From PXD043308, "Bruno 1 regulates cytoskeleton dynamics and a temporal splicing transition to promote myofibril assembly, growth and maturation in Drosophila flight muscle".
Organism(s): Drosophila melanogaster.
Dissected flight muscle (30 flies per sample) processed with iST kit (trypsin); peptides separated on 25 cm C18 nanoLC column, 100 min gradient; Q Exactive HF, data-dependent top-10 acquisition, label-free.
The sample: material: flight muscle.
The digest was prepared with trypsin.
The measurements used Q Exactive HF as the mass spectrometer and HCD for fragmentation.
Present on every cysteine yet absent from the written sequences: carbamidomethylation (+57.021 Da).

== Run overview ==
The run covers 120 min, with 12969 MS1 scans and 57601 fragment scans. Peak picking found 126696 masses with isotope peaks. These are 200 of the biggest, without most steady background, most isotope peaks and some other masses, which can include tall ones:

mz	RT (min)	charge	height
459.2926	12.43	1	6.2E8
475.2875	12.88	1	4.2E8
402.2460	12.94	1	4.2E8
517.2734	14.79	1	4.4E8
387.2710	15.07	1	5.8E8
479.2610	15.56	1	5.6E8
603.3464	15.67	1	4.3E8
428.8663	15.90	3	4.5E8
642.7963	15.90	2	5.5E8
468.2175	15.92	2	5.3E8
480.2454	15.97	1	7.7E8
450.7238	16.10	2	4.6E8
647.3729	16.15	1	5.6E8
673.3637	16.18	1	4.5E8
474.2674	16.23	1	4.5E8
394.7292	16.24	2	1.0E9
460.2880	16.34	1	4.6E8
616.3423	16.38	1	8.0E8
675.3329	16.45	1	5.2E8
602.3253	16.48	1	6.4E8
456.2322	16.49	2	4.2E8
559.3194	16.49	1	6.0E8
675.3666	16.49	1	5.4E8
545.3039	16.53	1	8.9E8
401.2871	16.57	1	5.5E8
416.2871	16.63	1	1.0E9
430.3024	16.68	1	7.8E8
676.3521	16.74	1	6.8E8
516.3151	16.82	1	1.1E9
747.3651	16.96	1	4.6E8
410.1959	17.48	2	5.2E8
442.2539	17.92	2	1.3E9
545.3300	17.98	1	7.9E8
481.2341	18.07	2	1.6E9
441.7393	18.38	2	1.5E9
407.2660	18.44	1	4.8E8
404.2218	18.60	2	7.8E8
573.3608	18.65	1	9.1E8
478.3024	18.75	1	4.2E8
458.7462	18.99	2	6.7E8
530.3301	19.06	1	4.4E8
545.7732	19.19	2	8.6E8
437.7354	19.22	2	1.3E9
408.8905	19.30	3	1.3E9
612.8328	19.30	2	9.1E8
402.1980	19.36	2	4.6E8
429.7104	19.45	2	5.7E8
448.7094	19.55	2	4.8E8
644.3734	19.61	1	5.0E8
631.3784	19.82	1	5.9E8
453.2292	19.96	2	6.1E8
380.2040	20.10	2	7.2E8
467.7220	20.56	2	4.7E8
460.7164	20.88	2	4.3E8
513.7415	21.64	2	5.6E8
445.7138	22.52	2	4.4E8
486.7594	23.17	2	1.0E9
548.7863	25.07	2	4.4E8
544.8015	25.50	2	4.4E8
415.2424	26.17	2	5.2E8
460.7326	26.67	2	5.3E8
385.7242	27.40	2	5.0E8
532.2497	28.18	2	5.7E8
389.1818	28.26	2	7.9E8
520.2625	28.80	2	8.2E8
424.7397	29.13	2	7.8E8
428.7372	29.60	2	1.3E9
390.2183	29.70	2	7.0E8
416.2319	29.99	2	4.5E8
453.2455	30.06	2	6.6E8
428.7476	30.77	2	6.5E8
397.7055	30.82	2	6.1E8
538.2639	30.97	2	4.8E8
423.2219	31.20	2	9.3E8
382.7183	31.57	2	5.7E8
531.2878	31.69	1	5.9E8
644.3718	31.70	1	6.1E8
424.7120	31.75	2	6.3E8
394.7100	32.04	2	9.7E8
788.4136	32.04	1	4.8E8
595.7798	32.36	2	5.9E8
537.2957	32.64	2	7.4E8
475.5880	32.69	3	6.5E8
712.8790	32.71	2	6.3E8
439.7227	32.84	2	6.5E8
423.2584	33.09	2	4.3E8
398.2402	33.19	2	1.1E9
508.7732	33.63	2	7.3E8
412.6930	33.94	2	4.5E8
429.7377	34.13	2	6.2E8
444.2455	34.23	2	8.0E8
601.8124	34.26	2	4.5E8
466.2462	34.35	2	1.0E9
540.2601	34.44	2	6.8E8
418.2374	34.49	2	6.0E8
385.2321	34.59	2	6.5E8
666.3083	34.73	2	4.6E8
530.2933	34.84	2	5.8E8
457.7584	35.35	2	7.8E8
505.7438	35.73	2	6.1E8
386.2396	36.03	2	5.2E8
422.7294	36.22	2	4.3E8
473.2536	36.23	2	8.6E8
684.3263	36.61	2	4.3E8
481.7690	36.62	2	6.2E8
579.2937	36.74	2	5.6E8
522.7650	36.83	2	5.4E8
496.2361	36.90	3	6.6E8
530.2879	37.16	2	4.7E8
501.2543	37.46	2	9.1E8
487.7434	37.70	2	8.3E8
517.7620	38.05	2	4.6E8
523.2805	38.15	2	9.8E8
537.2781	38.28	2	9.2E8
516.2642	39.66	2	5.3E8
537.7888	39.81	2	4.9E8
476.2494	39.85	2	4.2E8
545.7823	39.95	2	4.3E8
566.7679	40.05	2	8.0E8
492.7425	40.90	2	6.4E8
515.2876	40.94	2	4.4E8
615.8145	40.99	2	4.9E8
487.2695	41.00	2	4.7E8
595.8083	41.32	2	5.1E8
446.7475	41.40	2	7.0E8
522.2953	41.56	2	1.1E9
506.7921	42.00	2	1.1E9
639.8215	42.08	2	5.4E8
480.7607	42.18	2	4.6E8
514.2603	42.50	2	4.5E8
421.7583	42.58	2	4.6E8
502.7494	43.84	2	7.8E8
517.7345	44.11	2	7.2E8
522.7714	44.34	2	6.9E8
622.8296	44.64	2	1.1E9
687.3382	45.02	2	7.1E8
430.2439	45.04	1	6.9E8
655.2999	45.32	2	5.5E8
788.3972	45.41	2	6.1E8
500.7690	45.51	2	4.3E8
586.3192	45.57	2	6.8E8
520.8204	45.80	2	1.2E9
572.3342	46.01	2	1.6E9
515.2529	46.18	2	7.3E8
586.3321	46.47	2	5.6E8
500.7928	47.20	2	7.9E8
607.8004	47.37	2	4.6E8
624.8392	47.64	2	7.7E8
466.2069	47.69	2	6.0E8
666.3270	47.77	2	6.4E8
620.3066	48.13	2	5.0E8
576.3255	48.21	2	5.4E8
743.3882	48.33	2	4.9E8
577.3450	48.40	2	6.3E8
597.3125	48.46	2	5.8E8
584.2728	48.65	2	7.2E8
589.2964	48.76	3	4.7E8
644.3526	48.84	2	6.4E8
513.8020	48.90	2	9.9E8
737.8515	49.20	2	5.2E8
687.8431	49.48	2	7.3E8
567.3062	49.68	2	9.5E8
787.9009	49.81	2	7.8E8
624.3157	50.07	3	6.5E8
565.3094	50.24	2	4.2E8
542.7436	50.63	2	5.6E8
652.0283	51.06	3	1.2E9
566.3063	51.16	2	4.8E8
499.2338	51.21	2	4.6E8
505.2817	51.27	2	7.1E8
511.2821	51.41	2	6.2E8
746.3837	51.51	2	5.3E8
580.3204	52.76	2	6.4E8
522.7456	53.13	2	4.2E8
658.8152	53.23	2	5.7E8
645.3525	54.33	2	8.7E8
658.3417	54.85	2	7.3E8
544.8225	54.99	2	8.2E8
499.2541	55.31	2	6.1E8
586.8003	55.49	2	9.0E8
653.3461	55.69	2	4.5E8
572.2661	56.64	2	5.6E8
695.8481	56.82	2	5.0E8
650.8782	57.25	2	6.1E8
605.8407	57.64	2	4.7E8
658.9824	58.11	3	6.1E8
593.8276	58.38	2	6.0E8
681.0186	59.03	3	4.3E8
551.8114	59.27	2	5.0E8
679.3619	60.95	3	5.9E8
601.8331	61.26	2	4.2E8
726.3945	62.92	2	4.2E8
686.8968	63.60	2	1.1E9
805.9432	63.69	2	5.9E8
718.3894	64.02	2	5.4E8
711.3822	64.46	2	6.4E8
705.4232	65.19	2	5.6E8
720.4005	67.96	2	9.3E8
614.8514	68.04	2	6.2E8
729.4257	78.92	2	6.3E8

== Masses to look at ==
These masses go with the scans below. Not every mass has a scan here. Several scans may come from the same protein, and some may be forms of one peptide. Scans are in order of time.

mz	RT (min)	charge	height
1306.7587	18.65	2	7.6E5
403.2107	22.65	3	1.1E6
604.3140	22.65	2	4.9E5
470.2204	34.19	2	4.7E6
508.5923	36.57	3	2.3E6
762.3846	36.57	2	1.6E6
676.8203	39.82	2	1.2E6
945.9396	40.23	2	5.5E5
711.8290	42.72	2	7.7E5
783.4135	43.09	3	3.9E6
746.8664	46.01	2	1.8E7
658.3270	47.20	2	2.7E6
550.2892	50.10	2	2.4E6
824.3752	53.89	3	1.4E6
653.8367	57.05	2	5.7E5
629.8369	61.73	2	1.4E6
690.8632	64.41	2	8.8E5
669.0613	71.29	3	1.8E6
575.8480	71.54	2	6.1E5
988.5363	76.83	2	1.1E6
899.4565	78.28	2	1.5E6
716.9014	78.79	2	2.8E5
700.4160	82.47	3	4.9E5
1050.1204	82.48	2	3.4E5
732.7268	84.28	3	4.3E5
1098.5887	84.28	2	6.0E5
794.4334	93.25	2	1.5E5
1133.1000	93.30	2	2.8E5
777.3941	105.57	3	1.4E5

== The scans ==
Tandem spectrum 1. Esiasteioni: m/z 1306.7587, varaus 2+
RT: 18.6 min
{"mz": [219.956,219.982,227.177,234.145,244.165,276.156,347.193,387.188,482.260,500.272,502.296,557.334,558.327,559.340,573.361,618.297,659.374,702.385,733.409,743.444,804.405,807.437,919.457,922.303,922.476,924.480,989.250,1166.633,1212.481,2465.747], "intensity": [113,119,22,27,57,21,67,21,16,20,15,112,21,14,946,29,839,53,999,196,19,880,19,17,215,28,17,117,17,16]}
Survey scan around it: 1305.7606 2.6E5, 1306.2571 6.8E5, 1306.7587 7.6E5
Potential peptides: unassigned

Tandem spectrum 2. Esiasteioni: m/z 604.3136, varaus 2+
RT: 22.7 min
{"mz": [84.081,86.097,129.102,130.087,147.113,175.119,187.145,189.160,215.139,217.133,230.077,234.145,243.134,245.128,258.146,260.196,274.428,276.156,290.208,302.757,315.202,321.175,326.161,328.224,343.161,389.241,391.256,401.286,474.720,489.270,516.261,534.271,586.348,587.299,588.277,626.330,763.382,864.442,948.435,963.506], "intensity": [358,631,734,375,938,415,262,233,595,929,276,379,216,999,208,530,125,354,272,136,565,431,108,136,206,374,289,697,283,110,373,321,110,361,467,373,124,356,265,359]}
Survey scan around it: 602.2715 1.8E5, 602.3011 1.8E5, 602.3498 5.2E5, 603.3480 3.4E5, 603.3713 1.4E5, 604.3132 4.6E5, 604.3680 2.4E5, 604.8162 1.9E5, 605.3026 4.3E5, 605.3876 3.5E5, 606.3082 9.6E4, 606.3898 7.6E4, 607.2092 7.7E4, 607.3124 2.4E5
Potential peptides:
1. PFVTHHNDLK (prob. 99%)
From: Lysine--tRNA ligase (Aats-lys-RC, G7H7Z0)
Ion assignments: 147.113: y1 | 260.196: y2 | 489.270: y4 | 626.330: y5 | 763.382: y6 | 864.442: y7 | 963.506: y8 | 245.128: b2 | 948.435: b8 | 474.720: b8++ | 129.102: y1-H2O | 130.087: y1-NH3 | 217.133: a2 | 230.077: int ND | 343.161: int NDL | 84.081: immonium K-NH3 | 86.097: immonium L/I

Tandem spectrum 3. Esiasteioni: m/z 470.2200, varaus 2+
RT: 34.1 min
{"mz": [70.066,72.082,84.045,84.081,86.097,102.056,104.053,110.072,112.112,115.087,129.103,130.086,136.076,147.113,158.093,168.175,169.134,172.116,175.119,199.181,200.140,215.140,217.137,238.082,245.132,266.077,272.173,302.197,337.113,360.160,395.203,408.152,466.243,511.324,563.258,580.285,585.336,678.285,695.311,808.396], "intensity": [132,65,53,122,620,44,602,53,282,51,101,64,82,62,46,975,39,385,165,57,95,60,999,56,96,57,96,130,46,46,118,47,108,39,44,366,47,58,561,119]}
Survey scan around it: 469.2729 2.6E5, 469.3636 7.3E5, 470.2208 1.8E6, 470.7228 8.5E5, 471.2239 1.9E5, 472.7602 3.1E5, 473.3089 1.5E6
Potential peptides:
1. MLDNAGYR (prob. 99%)
From: Protein hu-li tai shao (hts, Q02645)
Ion assignments: 175.119: y1 | 395.203: y3 | 466.243: y4 | 580.285: y5 | 695.311: y6 | 808.396: y7 | 245.132: b2 | 360.160: b3 | 158.093: y1-NH3 | 563.258: y5-NH3 | 678.285: y6-NH3 | 217.137: a2 | 86.097: immonium L/I | 104.053: immonium M | 136.076: immonium Y

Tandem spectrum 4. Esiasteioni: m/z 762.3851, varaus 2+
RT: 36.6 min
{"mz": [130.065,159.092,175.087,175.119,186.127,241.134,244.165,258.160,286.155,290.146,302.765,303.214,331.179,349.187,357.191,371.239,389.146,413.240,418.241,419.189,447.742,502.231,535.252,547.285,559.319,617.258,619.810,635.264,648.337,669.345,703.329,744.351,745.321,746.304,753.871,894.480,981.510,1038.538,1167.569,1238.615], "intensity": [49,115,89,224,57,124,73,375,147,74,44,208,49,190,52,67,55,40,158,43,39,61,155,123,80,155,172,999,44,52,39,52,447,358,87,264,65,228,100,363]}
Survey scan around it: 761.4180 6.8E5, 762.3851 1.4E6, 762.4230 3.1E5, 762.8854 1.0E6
Potential peptides:
1. WVAEGSPTHSTPVR (prob. 99%)
From: Protein hu-li tai shao (hts, Q02645)
Ion assignments: 175.119: y1 | 371.239: y3 | 559.319: y5 | 894.480: y8 | 447.742: y8++ | 981.510: y9 | 1038.538: y10 | 1167.569: y11 | 1238.615: y12 | 619.810: y12++ | 669.345: y13++ | 286.155: b2 | 357.191: b3 | 258.160: a2 | 753.871: prec-NH3++ | 159.092: immonium W

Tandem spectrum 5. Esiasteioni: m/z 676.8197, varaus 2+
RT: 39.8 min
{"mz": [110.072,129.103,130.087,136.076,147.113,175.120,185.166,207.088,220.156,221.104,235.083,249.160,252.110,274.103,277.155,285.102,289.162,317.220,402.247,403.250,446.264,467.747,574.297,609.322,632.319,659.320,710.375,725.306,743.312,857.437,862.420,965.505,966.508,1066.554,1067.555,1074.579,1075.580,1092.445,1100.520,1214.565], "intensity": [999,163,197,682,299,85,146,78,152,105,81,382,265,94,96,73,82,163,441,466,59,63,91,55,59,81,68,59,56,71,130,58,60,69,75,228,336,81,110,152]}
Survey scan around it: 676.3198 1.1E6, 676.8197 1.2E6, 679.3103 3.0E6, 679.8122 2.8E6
Potential peptides:
1. HNNEFTYEGIK selected as M+1 (prob. 99%)
From: Probable cytochrome P450 6a23 (Cyp6a23, Q9V771)
Ion assignments: 147.113: y1 | 317.220: y3 | 446.264: y4 | 609.322: y5 | 710.375: y6 | 857.437: y7 | 1100.520: y9 | 1214.565: y10 | 252.110: b2 | 743.312: b6 | 1092.445: b9 | 129.103: y1-H2O | 130.087: y1-NH3 | 235.083: b2-NH3 | 725.306: b6-H2O | 110.072: immonium H | 136.076: immonium Y

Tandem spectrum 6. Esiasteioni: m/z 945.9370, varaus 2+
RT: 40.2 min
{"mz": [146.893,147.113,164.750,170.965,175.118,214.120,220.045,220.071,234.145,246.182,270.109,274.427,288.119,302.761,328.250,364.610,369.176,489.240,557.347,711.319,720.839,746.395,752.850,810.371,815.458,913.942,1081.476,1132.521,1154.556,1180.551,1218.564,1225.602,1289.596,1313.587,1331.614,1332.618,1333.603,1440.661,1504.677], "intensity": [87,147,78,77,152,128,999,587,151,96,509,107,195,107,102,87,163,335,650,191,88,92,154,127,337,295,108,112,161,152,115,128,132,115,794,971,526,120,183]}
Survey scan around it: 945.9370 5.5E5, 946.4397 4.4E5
Potential peptides:
1. DATVSQAGDHVVMM[+15.9949]GAASK (prob. 50%)
2. DATVSQAGDHVVM[+15.9949]MGAASK (prob. 40%)
From: Protein hu-li tai shao (hts, Q02645)
Ion assignments (best match): 147.113: y1 | 234.145: y2 | 711.319: y7 | 810.371: y8 | 1218.564: y12 | 1289.596: y13 | 1504.677: y15 | 752.850: y15++ | 288.119: b3 | 1081.476: b11 | 1180.551: b12 | 1154.556: y12-CH4SO | 1225.602: y13-CH4SO | 270.109: b3-H2O | 369.176: b4-H2O | 913.942: prec-CH4SO++

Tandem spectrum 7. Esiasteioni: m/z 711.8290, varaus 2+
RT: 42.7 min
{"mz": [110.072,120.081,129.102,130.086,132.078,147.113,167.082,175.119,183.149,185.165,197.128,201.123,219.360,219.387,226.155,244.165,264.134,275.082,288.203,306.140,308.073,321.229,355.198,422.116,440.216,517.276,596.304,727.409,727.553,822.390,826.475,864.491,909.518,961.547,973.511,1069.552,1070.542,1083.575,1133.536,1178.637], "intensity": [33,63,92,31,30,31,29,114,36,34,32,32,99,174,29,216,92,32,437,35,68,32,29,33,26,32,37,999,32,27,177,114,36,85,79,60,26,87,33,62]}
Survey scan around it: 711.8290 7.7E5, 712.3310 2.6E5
Potential peptides:
1. SSNCM[+15.9949]VPINDIR selected as M+1 (prob. 95%)
From: Protein hu-li tai shao (hts, Q02645)
Ion assignments: 175.119: y1 | 288.203: y2 | 517.276: y4 | 727.409: y6 | 826.475: y7 | 973.511: y8 | 1133.536: y9 | 355.198: y6-H2O++ | 909.518: y8-CH4SO | 197.128: int VP | 275.082: int NC | 308.073: int CM[+15.9949] | 422.116: int NCM[+15.9949] | 440.216: int PIND

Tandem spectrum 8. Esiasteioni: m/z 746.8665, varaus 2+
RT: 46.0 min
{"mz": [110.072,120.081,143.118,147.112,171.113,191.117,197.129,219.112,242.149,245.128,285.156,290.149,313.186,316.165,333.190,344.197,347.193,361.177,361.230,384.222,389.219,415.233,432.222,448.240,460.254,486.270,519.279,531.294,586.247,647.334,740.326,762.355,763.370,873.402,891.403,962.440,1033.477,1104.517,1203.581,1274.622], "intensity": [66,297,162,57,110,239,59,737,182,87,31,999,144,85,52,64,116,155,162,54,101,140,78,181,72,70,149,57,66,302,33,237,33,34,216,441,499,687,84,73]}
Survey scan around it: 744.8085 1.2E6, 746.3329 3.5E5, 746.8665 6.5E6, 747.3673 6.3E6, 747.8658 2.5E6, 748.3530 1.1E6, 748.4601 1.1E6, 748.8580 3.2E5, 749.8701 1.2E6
Potential peptides:
1. FAAVAAAEDGAATAEK (prob. 99%)
From: Protein hu-li tai shao (hts, Q02645)
Ion assignments: 147.112: y1 | 347.193: y3 | 448.240: y4 | 519.279: y5 | 647.334: y7 | 762.355: y8 | 891.403: y9 | 962.440: y10 | 1033.477: y11 | 1104.517: y12 | 1203.581: y13 | 1274.622: y14 | 219.112: b2 | 290.149: b3 | 389.219: b4 | 460.254: b5 | 531.294: b6 | 873.402: y9-H2O | 191.117: a2 | 143.118: int AV-CO | 171.113: int AV | 242.149: int AAV | 313.186: int AAVA | 120.081: immonium F

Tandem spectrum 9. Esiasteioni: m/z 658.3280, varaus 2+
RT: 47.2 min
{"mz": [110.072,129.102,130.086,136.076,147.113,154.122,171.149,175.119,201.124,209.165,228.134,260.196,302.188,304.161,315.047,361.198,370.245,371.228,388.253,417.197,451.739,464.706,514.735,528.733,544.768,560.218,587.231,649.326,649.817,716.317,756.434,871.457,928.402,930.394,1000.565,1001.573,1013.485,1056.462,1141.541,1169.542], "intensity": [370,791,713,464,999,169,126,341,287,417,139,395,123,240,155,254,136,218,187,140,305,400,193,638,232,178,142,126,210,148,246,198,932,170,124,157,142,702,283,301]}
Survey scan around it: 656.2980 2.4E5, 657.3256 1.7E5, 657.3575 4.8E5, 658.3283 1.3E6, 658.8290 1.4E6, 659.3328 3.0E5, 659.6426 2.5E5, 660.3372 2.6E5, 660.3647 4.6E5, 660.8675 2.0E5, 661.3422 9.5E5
Potential peptides: no confident match

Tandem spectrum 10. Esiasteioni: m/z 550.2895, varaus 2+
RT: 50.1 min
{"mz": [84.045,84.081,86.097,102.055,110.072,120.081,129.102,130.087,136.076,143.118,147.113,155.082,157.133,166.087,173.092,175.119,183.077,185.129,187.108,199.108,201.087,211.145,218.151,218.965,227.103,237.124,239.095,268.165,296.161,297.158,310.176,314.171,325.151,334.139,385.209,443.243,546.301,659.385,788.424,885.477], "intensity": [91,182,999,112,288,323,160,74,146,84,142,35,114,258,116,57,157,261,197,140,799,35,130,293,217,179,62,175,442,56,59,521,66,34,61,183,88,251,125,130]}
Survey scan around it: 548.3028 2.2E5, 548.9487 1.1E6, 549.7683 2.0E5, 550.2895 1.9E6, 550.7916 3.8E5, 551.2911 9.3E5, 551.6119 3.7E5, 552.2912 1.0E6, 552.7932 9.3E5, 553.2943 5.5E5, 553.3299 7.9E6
Potential peptides:
1. DVPELNLSGR (prob. 99%)
From: Intermembrane lipid transfer protein Vps13 (Vps13, A1Z713)
Ion assignments: 175.119: y1 | 546.301: y5 | 659.385: y6 | 788.424: y7 | 885.477: y8 | 443.243: y8++ | 187.108: a2 | 84.045: immonium E-H2O | 86.097: immonium L/I | 102.055: immonium E

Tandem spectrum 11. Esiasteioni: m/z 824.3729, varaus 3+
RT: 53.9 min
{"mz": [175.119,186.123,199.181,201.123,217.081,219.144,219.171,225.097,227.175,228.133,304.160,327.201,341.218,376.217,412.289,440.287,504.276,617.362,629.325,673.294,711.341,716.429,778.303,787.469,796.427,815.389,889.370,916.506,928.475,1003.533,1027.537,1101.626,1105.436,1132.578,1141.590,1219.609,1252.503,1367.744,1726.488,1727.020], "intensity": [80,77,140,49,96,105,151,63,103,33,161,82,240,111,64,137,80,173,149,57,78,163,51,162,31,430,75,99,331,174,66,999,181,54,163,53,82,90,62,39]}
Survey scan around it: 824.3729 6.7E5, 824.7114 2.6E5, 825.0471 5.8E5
Potential peptides:
1. SVHGEYTDTDFSESEAVLQAGTK (prob. 90%)
From: Protein hu-li tai shao (hts, Q02645)
Ion assignments: 376.217: y4 | 504.276: y5 | 617.362: y6 | 716.429: y7 | 787.469: y8 | 916.506: y9 | 1003.533: y10 | 1132.578: y11 | 1219.609: y12 | 673.294: b6 | 889.370: b8 | 1105.436: b10 | 1252.503: b11 | 778.303: b14++ | 341.218: int VLQ

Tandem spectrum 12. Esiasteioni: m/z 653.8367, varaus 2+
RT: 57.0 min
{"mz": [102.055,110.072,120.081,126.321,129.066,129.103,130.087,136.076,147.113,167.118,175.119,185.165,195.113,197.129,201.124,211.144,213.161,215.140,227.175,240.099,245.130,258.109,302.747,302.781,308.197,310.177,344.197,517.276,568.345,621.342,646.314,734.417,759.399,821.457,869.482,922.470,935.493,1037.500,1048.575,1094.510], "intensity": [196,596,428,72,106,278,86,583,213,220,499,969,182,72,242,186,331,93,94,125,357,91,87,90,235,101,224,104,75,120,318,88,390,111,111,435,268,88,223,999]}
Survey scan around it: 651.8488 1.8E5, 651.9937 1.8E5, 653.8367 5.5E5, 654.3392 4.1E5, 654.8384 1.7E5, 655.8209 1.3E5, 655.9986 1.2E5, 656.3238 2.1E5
Potential peptides:
1. VLGDYIENLDR (prob. 99%)
From: Intermembrane lipid transfer protein Vps13 (Vps13, A1Z713)
Ion assignments: 175.119: y1 | 517.276: y4 | 646.314: y5 | 759.399: y6 | 922.470: y7 | 1037.500: y8 | 1094.510: y9 | 213.161: b2 | 185.165: a2 | 102.055: immonium E | 136.076: immonium Y

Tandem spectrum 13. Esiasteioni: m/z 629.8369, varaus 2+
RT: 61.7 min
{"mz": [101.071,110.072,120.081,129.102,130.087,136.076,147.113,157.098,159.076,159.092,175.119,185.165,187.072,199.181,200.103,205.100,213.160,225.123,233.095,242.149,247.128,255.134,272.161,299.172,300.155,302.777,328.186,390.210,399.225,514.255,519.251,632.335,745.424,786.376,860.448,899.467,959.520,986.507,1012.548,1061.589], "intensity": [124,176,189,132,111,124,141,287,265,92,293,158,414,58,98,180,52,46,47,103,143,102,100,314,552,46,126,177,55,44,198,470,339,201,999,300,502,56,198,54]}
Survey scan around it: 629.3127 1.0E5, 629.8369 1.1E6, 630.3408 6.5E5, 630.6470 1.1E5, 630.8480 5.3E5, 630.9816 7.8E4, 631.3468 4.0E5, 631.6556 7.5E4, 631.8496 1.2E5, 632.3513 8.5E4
Potential peptides:
1. DALVDIIESQR (prob. 99%)
From: Intermembrane lipid transfer protein Vps13 (Vps13, A1Z713)
Ion assignments: 175.119: y1 | 390.210: y3 | 519.251: y4 | 632.335: y5 | 745.424: y6 | 860.448: y7 | 959.520: y8 | 187.072: b2 | 300.155: b3 | 399.225: b4 | 514.255: b5 | 159.076: a2 | 272.161: a3 | 185.165: int LV-CO | 213.160: int LV | 328.186: int LVD | 101.071: immonium Q

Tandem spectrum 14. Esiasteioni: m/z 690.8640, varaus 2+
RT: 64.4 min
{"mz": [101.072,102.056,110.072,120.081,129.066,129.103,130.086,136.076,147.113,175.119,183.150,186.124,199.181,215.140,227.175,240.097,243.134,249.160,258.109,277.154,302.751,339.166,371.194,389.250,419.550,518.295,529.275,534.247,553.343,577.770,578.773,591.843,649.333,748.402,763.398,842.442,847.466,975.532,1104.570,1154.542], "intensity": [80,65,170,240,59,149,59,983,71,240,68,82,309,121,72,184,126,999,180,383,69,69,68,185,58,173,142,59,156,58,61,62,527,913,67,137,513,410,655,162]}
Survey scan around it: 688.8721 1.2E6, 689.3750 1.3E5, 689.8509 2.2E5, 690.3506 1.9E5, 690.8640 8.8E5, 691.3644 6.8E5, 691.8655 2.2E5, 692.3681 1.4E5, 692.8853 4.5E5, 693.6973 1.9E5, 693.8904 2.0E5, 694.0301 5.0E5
Potential peptides:
1. YLEQVVMETLR (prob. 99%)
From: Probable cytochrome P450 6a23 (Cyp6a23, Q9V771) (or a close relative)
Ion assignments: 175.119: y1 | 389.250: y3 | 518.295: y4 | 649.333: y5 | 748.402: y6 | 847.466: y7 | 975.532: y8 | 1104.570: y9 | 277.154: b2 | 249.160: a2 | 215.140: int TL | 240.097: int EQ-H2O | 243.134: int LE | 258.109: int EQ | 371.194: int LEQ | 101.072: immonium Q | 102.056: immonium E | 136.076: immonium Y

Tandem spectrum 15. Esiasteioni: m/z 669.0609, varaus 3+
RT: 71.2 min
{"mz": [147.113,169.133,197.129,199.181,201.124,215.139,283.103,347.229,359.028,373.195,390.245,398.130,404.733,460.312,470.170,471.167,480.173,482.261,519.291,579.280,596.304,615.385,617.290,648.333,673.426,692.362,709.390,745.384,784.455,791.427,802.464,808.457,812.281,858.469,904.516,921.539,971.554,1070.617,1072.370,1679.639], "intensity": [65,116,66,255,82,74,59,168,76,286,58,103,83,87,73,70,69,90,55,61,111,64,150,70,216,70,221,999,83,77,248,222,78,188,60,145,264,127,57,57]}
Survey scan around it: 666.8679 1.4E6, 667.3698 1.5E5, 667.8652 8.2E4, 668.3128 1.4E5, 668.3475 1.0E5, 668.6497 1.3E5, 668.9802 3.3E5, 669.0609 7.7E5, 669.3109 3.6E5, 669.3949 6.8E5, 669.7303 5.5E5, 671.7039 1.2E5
Potential peptides:
1. LLPVGLDNLVLIPEESRK (prob. 90%)
From: Protein hu-li tai shao (hts, Q02645)
Ion assignments: 147.113: y1 | 390.245: y3 | 519.291: y4 | 648.333: y5 | 745.384: y6 | 373.195: y6++ | 858.469: y7 | 971.554: y8 | 1070.617: y9 | 199.181: a2 | 169.133: int PV-CO | 197.129: int PV | 482.261: int PVGLD | 596.304: int PVGLDN

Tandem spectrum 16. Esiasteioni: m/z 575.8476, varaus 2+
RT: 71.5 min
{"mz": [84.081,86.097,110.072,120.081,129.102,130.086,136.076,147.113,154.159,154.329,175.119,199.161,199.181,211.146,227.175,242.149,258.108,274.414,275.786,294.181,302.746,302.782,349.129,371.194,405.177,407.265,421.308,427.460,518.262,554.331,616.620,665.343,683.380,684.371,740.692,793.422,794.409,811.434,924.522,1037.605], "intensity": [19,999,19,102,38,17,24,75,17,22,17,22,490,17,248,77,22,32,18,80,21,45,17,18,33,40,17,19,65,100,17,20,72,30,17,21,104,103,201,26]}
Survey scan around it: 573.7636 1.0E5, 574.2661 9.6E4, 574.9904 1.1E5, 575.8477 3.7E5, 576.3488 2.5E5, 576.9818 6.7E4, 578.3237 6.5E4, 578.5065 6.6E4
Potential peptides:
1. ILIQEFLFK (prob. 99%)
From: Intermembrane lipid transfer protein Vps13 (Vps13, A1Z713)
Ion assignments: 147.113: y1 | 294.181: y2 | 407.265: y3 | 554.331: y4 | 683.380: y5 | 811.434: y6 | 924.522: y7 | 1037.605: y8 | 227.175: b2 | 129.102: y1-H2O | 130.086: y1-NH3 | 793.422: y6-H2O | 794.409: y6-NH3 | 199.181: a2 | 242.149: int IQ | 258.108: int QE | 371.194: int IQE | 405.177: int QEF | 518.262: int IQEF | 84.081: immonium K-NH3 | 86.097: immonium L/I | 120.081: immonium F

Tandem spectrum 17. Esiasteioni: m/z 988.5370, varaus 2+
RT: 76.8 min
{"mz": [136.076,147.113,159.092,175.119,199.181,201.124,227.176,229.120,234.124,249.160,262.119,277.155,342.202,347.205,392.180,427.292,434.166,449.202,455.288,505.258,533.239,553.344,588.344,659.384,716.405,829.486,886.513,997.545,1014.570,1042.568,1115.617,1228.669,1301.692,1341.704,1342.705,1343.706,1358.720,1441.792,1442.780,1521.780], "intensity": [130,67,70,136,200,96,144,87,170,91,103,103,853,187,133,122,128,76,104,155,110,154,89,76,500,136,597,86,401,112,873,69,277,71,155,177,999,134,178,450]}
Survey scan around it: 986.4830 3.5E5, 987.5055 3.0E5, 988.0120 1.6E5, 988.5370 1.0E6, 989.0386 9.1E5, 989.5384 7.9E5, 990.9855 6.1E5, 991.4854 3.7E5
Potential peptides:
1. LLDLYGWTQGLGAQITAR (prob. 99%)
From: Protein hu-li tai shao (hts, Q02645)
Ion assignments: 175.119: y1 | 347.205: y3 | 588.344: y5 | 659.384: y6 | 716.405: y7 | 829.486: y8 | 886.513: y9 | 1014.570: y10 | 1115.617: y11 | 1301.692: y12 | 1358.720: y13 | 1521.780: y14 | 227.176: b2 | 342.202: b3 | 455.288: b4 | 997.545: y10-NH3 | 199.181: a2 | 427.292: a4 | 201.124: int LD-CO | 229.120: int LD | 249.160: int LY-CO | 277.155: int LY | 392.180: int DLY | 449.202: int DLYG | 136.076: immonium Y | 159.092: immonium W

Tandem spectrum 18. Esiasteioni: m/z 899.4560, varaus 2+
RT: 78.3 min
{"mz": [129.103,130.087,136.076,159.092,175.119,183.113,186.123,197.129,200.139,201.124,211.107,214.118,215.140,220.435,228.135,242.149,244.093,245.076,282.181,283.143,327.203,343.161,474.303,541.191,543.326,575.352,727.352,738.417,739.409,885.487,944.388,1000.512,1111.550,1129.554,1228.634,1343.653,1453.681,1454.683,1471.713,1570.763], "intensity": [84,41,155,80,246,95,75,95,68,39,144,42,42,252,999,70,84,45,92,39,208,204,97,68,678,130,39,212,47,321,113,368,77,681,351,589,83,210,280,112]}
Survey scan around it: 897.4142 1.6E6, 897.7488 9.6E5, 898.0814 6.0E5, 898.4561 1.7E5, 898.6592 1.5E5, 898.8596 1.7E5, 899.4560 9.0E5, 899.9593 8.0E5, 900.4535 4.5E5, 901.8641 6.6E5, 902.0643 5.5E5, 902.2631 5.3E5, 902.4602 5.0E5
Potential peptides:
1. LNVQDVEDFYTSIVR (prob. 99%)
From: Probable cytochrome P450 6a23 (Cyp6a23, Q9V771)
Ion assignments: 175.119: y1 | 474.303: y4 | 575.352: y5 | 738.417: y6 | 885.487: y7 | 1000.512: y8 | 1129.554: y9 | 1228.634: y10 | 1343.653: y11 | 1471.713: y12 | 228.135: b2 | 327.203: b3 | 1111.550: y9-H2O | 1454.683: y12-NH3 | 727.352: y12-H2O++ | 211.107: b2-NH3 | 200.139: a2 | 183.113: int SI-H2O | 186.123: int NV-CO | 201.124: int SI | 214.118: int NV | 244.093: int QD | 245.076: int ED | 343.161: int VQD | 136.076: immonium Y

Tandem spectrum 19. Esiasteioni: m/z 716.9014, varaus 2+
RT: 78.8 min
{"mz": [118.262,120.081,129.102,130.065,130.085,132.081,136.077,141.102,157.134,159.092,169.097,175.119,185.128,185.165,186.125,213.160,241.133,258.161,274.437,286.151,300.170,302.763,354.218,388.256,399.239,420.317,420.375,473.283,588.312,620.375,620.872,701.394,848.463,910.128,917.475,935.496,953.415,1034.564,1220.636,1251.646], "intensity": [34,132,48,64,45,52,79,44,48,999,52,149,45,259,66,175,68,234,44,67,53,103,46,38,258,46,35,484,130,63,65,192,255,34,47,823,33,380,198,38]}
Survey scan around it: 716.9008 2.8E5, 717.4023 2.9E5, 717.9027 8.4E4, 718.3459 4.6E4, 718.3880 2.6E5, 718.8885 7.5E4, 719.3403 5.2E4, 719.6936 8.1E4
Potential peptides:
1. VLWVSFLDGLQR (prob. 99%)
From: Intermembrane lipid transfer protein Vps13 (Vps13, A1Z713)
Ion assignments: 175.119: y1 | 473.283: y4 | 588.312: y5 | 701.394: y6 | 848.463: y7 | 935.496: y8 | 1034.564: y9 | 1220.636: y10 | 213.160: b2 | 399.239: b3 | 286.151: y2-NH3 | 185.165: a2 | 300.170: int LW | 120.081: immonium F | 159.092: immonium W

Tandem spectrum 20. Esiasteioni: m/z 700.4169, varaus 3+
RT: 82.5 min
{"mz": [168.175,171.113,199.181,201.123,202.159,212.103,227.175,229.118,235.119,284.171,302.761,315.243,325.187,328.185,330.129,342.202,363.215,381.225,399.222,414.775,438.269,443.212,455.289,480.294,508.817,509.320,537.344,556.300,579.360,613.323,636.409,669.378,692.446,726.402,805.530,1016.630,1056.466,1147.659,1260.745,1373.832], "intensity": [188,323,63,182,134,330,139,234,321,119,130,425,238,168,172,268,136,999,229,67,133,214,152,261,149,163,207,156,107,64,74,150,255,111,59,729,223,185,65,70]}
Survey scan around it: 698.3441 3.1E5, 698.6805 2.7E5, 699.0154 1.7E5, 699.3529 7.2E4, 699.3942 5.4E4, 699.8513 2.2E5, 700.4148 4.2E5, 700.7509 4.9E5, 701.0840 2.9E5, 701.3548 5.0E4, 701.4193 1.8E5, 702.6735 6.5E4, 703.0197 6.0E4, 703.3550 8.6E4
Potential peptides:
1. AVLDVDILLMPNILVVPHK (prob. 99%)
From: Intermembrane lipid transfer protein Vps13 (Vps13, A1Z713)
Ion assignments: 284.171: y2 | 381.225: y3 | 480.294: y4 | 579.360: y5 | 692.446: y6 | 805.530: y7 | 1016.630: y9 | 508.817: y9++ | 1147.659: y10 | 1260.745: y11 | 1373.832: y12 | 171.113: b2 | 399.222: b4 | 613.323: b6 | 726.402: b7 | 363.215: y3-H2O | 199.181: int IL-CO | 201.123: int LD-CO | 212.103: int PN | 227.175: int IL | 229.118: int LD | 235.119: int PH | 325.187: int PNI | 328.185: int VLD | 330.129: int DVD | 342.202: int DIL | 438.269: int PNIL | 443.212: int LDVD | 455.289: int DILL | 636.409: int PNILVV | 509.320: y9++ isotope

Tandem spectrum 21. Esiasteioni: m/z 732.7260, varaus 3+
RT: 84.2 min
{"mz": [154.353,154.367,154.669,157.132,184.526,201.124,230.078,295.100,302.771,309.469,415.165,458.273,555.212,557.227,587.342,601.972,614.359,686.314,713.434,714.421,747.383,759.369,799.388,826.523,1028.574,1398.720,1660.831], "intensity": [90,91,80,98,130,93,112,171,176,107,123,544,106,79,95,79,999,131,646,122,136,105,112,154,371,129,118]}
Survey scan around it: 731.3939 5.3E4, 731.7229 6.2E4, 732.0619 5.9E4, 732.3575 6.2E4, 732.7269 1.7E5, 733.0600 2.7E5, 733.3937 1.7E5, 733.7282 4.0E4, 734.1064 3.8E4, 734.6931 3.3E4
Potential peptides:
1. DGGAGASGILQQLSDIVGVPVSR (prob. 90%)
From: Protein hu-li tai shao (hts, Q02645)
Ion assignments: 458.273: y4 | 614.359: y6 | 713.434: y7 | 826.523: y8 | 1028.574: y10 | 230.078: b3 | 686.314: b9 | 799.388: b10 | 555.212: b8-H2O | 201.124: int LS

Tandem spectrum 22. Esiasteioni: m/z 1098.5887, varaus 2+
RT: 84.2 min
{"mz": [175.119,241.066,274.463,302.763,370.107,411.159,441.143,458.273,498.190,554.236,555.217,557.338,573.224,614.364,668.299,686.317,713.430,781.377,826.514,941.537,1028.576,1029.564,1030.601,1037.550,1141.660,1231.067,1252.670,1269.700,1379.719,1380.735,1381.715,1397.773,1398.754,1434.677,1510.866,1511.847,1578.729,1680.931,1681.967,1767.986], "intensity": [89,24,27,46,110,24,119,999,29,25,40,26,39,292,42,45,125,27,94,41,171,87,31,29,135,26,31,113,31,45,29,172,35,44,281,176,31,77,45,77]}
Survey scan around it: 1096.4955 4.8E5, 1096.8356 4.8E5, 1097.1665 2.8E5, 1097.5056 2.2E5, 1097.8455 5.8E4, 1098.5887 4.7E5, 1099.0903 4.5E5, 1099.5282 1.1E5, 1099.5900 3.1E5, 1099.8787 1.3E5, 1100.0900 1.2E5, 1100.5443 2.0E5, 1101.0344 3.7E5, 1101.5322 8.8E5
The same neutral mass as scan 21, in a different charge state and at about the same time. The peaks in common include that scan's b9, y4, y6, y7, y8 and y10.
Potential peptides:
1. DGGAGASGILQQLSDIVGVPVSR (prob. 99%)
From: Protein hu-li tai shao (hts, Q02645)
Ion assignments: 175.119: y1 | 458.273: y4 | 557.338: y5 | 614.364: y6 | 713.430: y7 | 826.514: y8 | 941.537: y9 | 1028.576: y10 | 1141.660: y11 | 1269.700: y12 | 1397.773: y13 | 1510.866: y14 | 1680.931: y16 | 1767.986: y17 | 573.224: b8 | 686.317: b9 | 1252.670: y12-NH3 | 1380.735: y13-NH3 | 411.159: b6-H2O | 498.190: b7-H2O | 555.217: b8-H2O | 668.299: b9-H2O | 781.377: b10-H2O

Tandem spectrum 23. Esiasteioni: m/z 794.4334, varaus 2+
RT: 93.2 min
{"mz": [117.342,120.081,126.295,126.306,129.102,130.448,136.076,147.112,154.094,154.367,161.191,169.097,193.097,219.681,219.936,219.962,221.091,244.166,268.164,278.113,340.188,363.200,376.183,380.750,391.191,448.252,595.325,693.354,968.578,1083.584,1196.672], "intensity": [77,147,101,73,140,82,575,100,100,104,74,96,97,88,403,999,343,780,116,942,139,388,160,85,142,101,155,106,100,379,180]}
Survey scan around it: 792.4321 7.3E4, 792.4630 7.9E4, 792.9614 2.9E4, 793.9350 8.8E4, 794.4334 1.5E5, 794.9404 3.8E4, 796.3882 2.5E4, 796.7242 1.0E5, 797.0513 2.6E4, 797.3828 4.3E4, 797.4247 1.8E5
Potential peptides:
1. YGGLLDFLIFGFPK selected as M+1 (prob. 99%)
From: Probable cytochrome P450 6a23 (Cyp6a23, Q9V771)
Ion assignments: 147.112: y1 | 244.166: y2 | 448.252: y4 | 595.325: y5 | 1083.584: y9 | 1196.672: y10 | 221.091: b2 | 278.113: b3 | 391.191: b4 | 129.102: y1-H2O | 193.097: a2 | 363.200: a4 | 376.183: int LDF | 120.081: immonium F | 136.076: immonium Y

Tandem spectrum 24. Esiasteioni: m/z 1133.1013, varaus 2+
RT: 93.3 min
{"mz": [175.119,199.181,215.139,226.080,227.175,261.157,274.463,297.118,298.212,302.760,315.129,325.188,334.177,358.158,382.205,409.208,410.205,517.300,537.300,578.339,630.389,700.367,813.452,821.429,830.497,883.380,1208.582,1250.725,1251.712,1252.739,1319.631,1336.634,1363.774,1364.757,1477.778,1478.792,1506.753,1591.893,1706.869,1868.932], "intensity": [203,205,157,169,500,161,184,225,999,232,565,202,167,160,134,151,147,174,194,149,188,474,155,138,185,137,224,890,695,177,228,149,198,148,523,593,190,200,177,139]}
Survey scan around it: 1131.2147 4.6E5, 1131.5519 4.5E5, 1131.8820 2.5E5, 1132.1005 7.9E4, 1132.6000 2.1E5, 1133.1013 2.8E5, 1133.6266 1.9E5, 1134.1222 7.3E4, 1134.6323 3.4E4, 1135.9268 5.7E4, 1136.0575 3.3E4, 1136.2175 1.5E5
Potential peptides:
1. ENALDELDLPVQLIYGYLGK selected as M+2 (prob. 90%)
From: Intermembrane lipid transfer protein Vps13 (Vps13, A1Z713)
Ion assignments: 537.300: y5 | 700.367: y6 | 813.452: y7 | 1250.725: y11 | 1363.774: y12 | 1591.893: y14 | 315.129: b3 | 226.080: b2-H2O | 297.118: b3-H2O | 410.205: b4-H2O | 883.380: b8-NH3 | 1319.631: b12-H2O | 325.188: int PVQ | 334.177: int IYG | 358.158: int LDE

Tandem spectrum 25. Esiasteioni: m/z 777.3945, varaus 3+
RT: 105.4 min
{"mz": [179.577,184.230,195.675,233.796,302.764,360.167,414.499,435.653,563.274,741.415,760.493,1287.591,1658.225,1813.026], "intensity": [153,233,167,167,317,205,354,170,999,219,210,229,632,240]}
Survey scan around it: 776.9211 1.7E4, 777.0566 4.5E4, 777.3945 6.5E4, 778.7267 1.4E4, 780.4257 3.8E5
Potential peptides: none found

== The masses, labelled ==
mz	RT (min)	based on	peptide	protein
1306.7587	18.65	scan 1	unknown	-
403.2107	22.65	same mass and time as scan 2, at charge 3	PFVTHHNDLK	Aats-lys-RC
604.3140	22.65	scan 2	PFVTHHNDLK	Aats-lys-RC
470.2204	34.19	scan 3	MLDNAGYR	hts
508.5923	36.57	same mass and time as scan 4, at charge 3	WVAEGSPTHSTPVR	hts
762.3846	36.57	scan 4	WVAEGSPTHSTPVR	hts
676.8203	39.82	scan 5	HNNEFTYEGIK selected as M+1	Cyp6a23
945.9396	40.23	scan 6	DATVSQAGDHVVMM[+15.9949]GAASK (site uncertain)	hts
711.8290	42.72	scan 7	SSNCM[+15.9949]VPINDIR selected as M+1	hts
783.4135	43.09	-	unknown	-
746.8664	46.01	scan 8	FAAVAAAEDGAATAEK	hts
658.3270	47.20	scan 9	unknown	-
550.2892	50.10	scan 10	DVPELNLSGR	Vps13
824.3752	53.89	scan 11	SVHGEYTDTDFSESEAVLQAGTK	hts
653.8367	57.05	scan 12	VLGDYIENLDR	Vps13
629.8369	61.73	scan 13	DALVDIIESQR	Vps13
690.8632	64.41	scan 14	YLEQVVMETLR	Cyp6a23 (or a close relative)
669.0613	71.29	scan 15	LLPVGLDNLVLIPEESRK	hts
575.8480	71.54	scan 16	ILIQEFLFK	Vps13
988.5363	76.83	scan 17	LLDLYGWTQGLGAQITAR	hts
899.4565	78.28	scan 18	LNVQDVEDFYTSIVR	Cyp6a23
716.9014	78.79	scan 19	VLWVSFLDGLQR	Vps13
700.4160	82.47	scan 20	AVLDVDILLMPNILVVPHK	Vps13
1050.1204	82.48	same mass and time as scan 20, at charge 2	AVLDVDILLMPNILVVPHK	Vps13
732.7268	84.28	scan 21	DGGAGASGILQQLSDIVGVPVSR	hts
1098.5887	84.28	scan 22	DGGAGASGILQQLSDIVGVPVSR	hts
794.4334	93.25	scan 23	YGGLLDFLIFGFPK selected as M+1	Cyp6a23
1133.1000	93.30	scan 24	ENALDELDLPVQLIYGYLGK selected as M+2	Vps13
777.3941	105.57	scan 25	unknown	-

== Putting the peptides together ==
- Scans 3, 4, 6, 7, 8, 11, 15, 17, 21 and 22: 9 peptides of Protein hu-li tai shao (hts, Q02645). These scans cover residues 65-87, 94-105, 129-146, 304-321, 338-353, 381-388, 473-486, 541-559 and 603-625 of its 1156 residues.
- Scans 5, 14, 18 and 23: 4 peptides of Probable cytochrome P450 6a23 (Cyp6a23, Q9V771). These scans cover residues 218-231, 240-254, 342-352 and 356-366 of its 502 residues. 1 of the peptides could also come from a close relative.
- Scans 10, 12, 13, 16, 19, 20 and 24: 7 peptides of Intermembrane lipid transfer protein Vps13 (Vps13, A1Z713). These scans cover residues 14-24, 45-64, 648-666, 1360-1369, 2629-2640, 2846-2854 and 3295-3305 of its 3321 residues.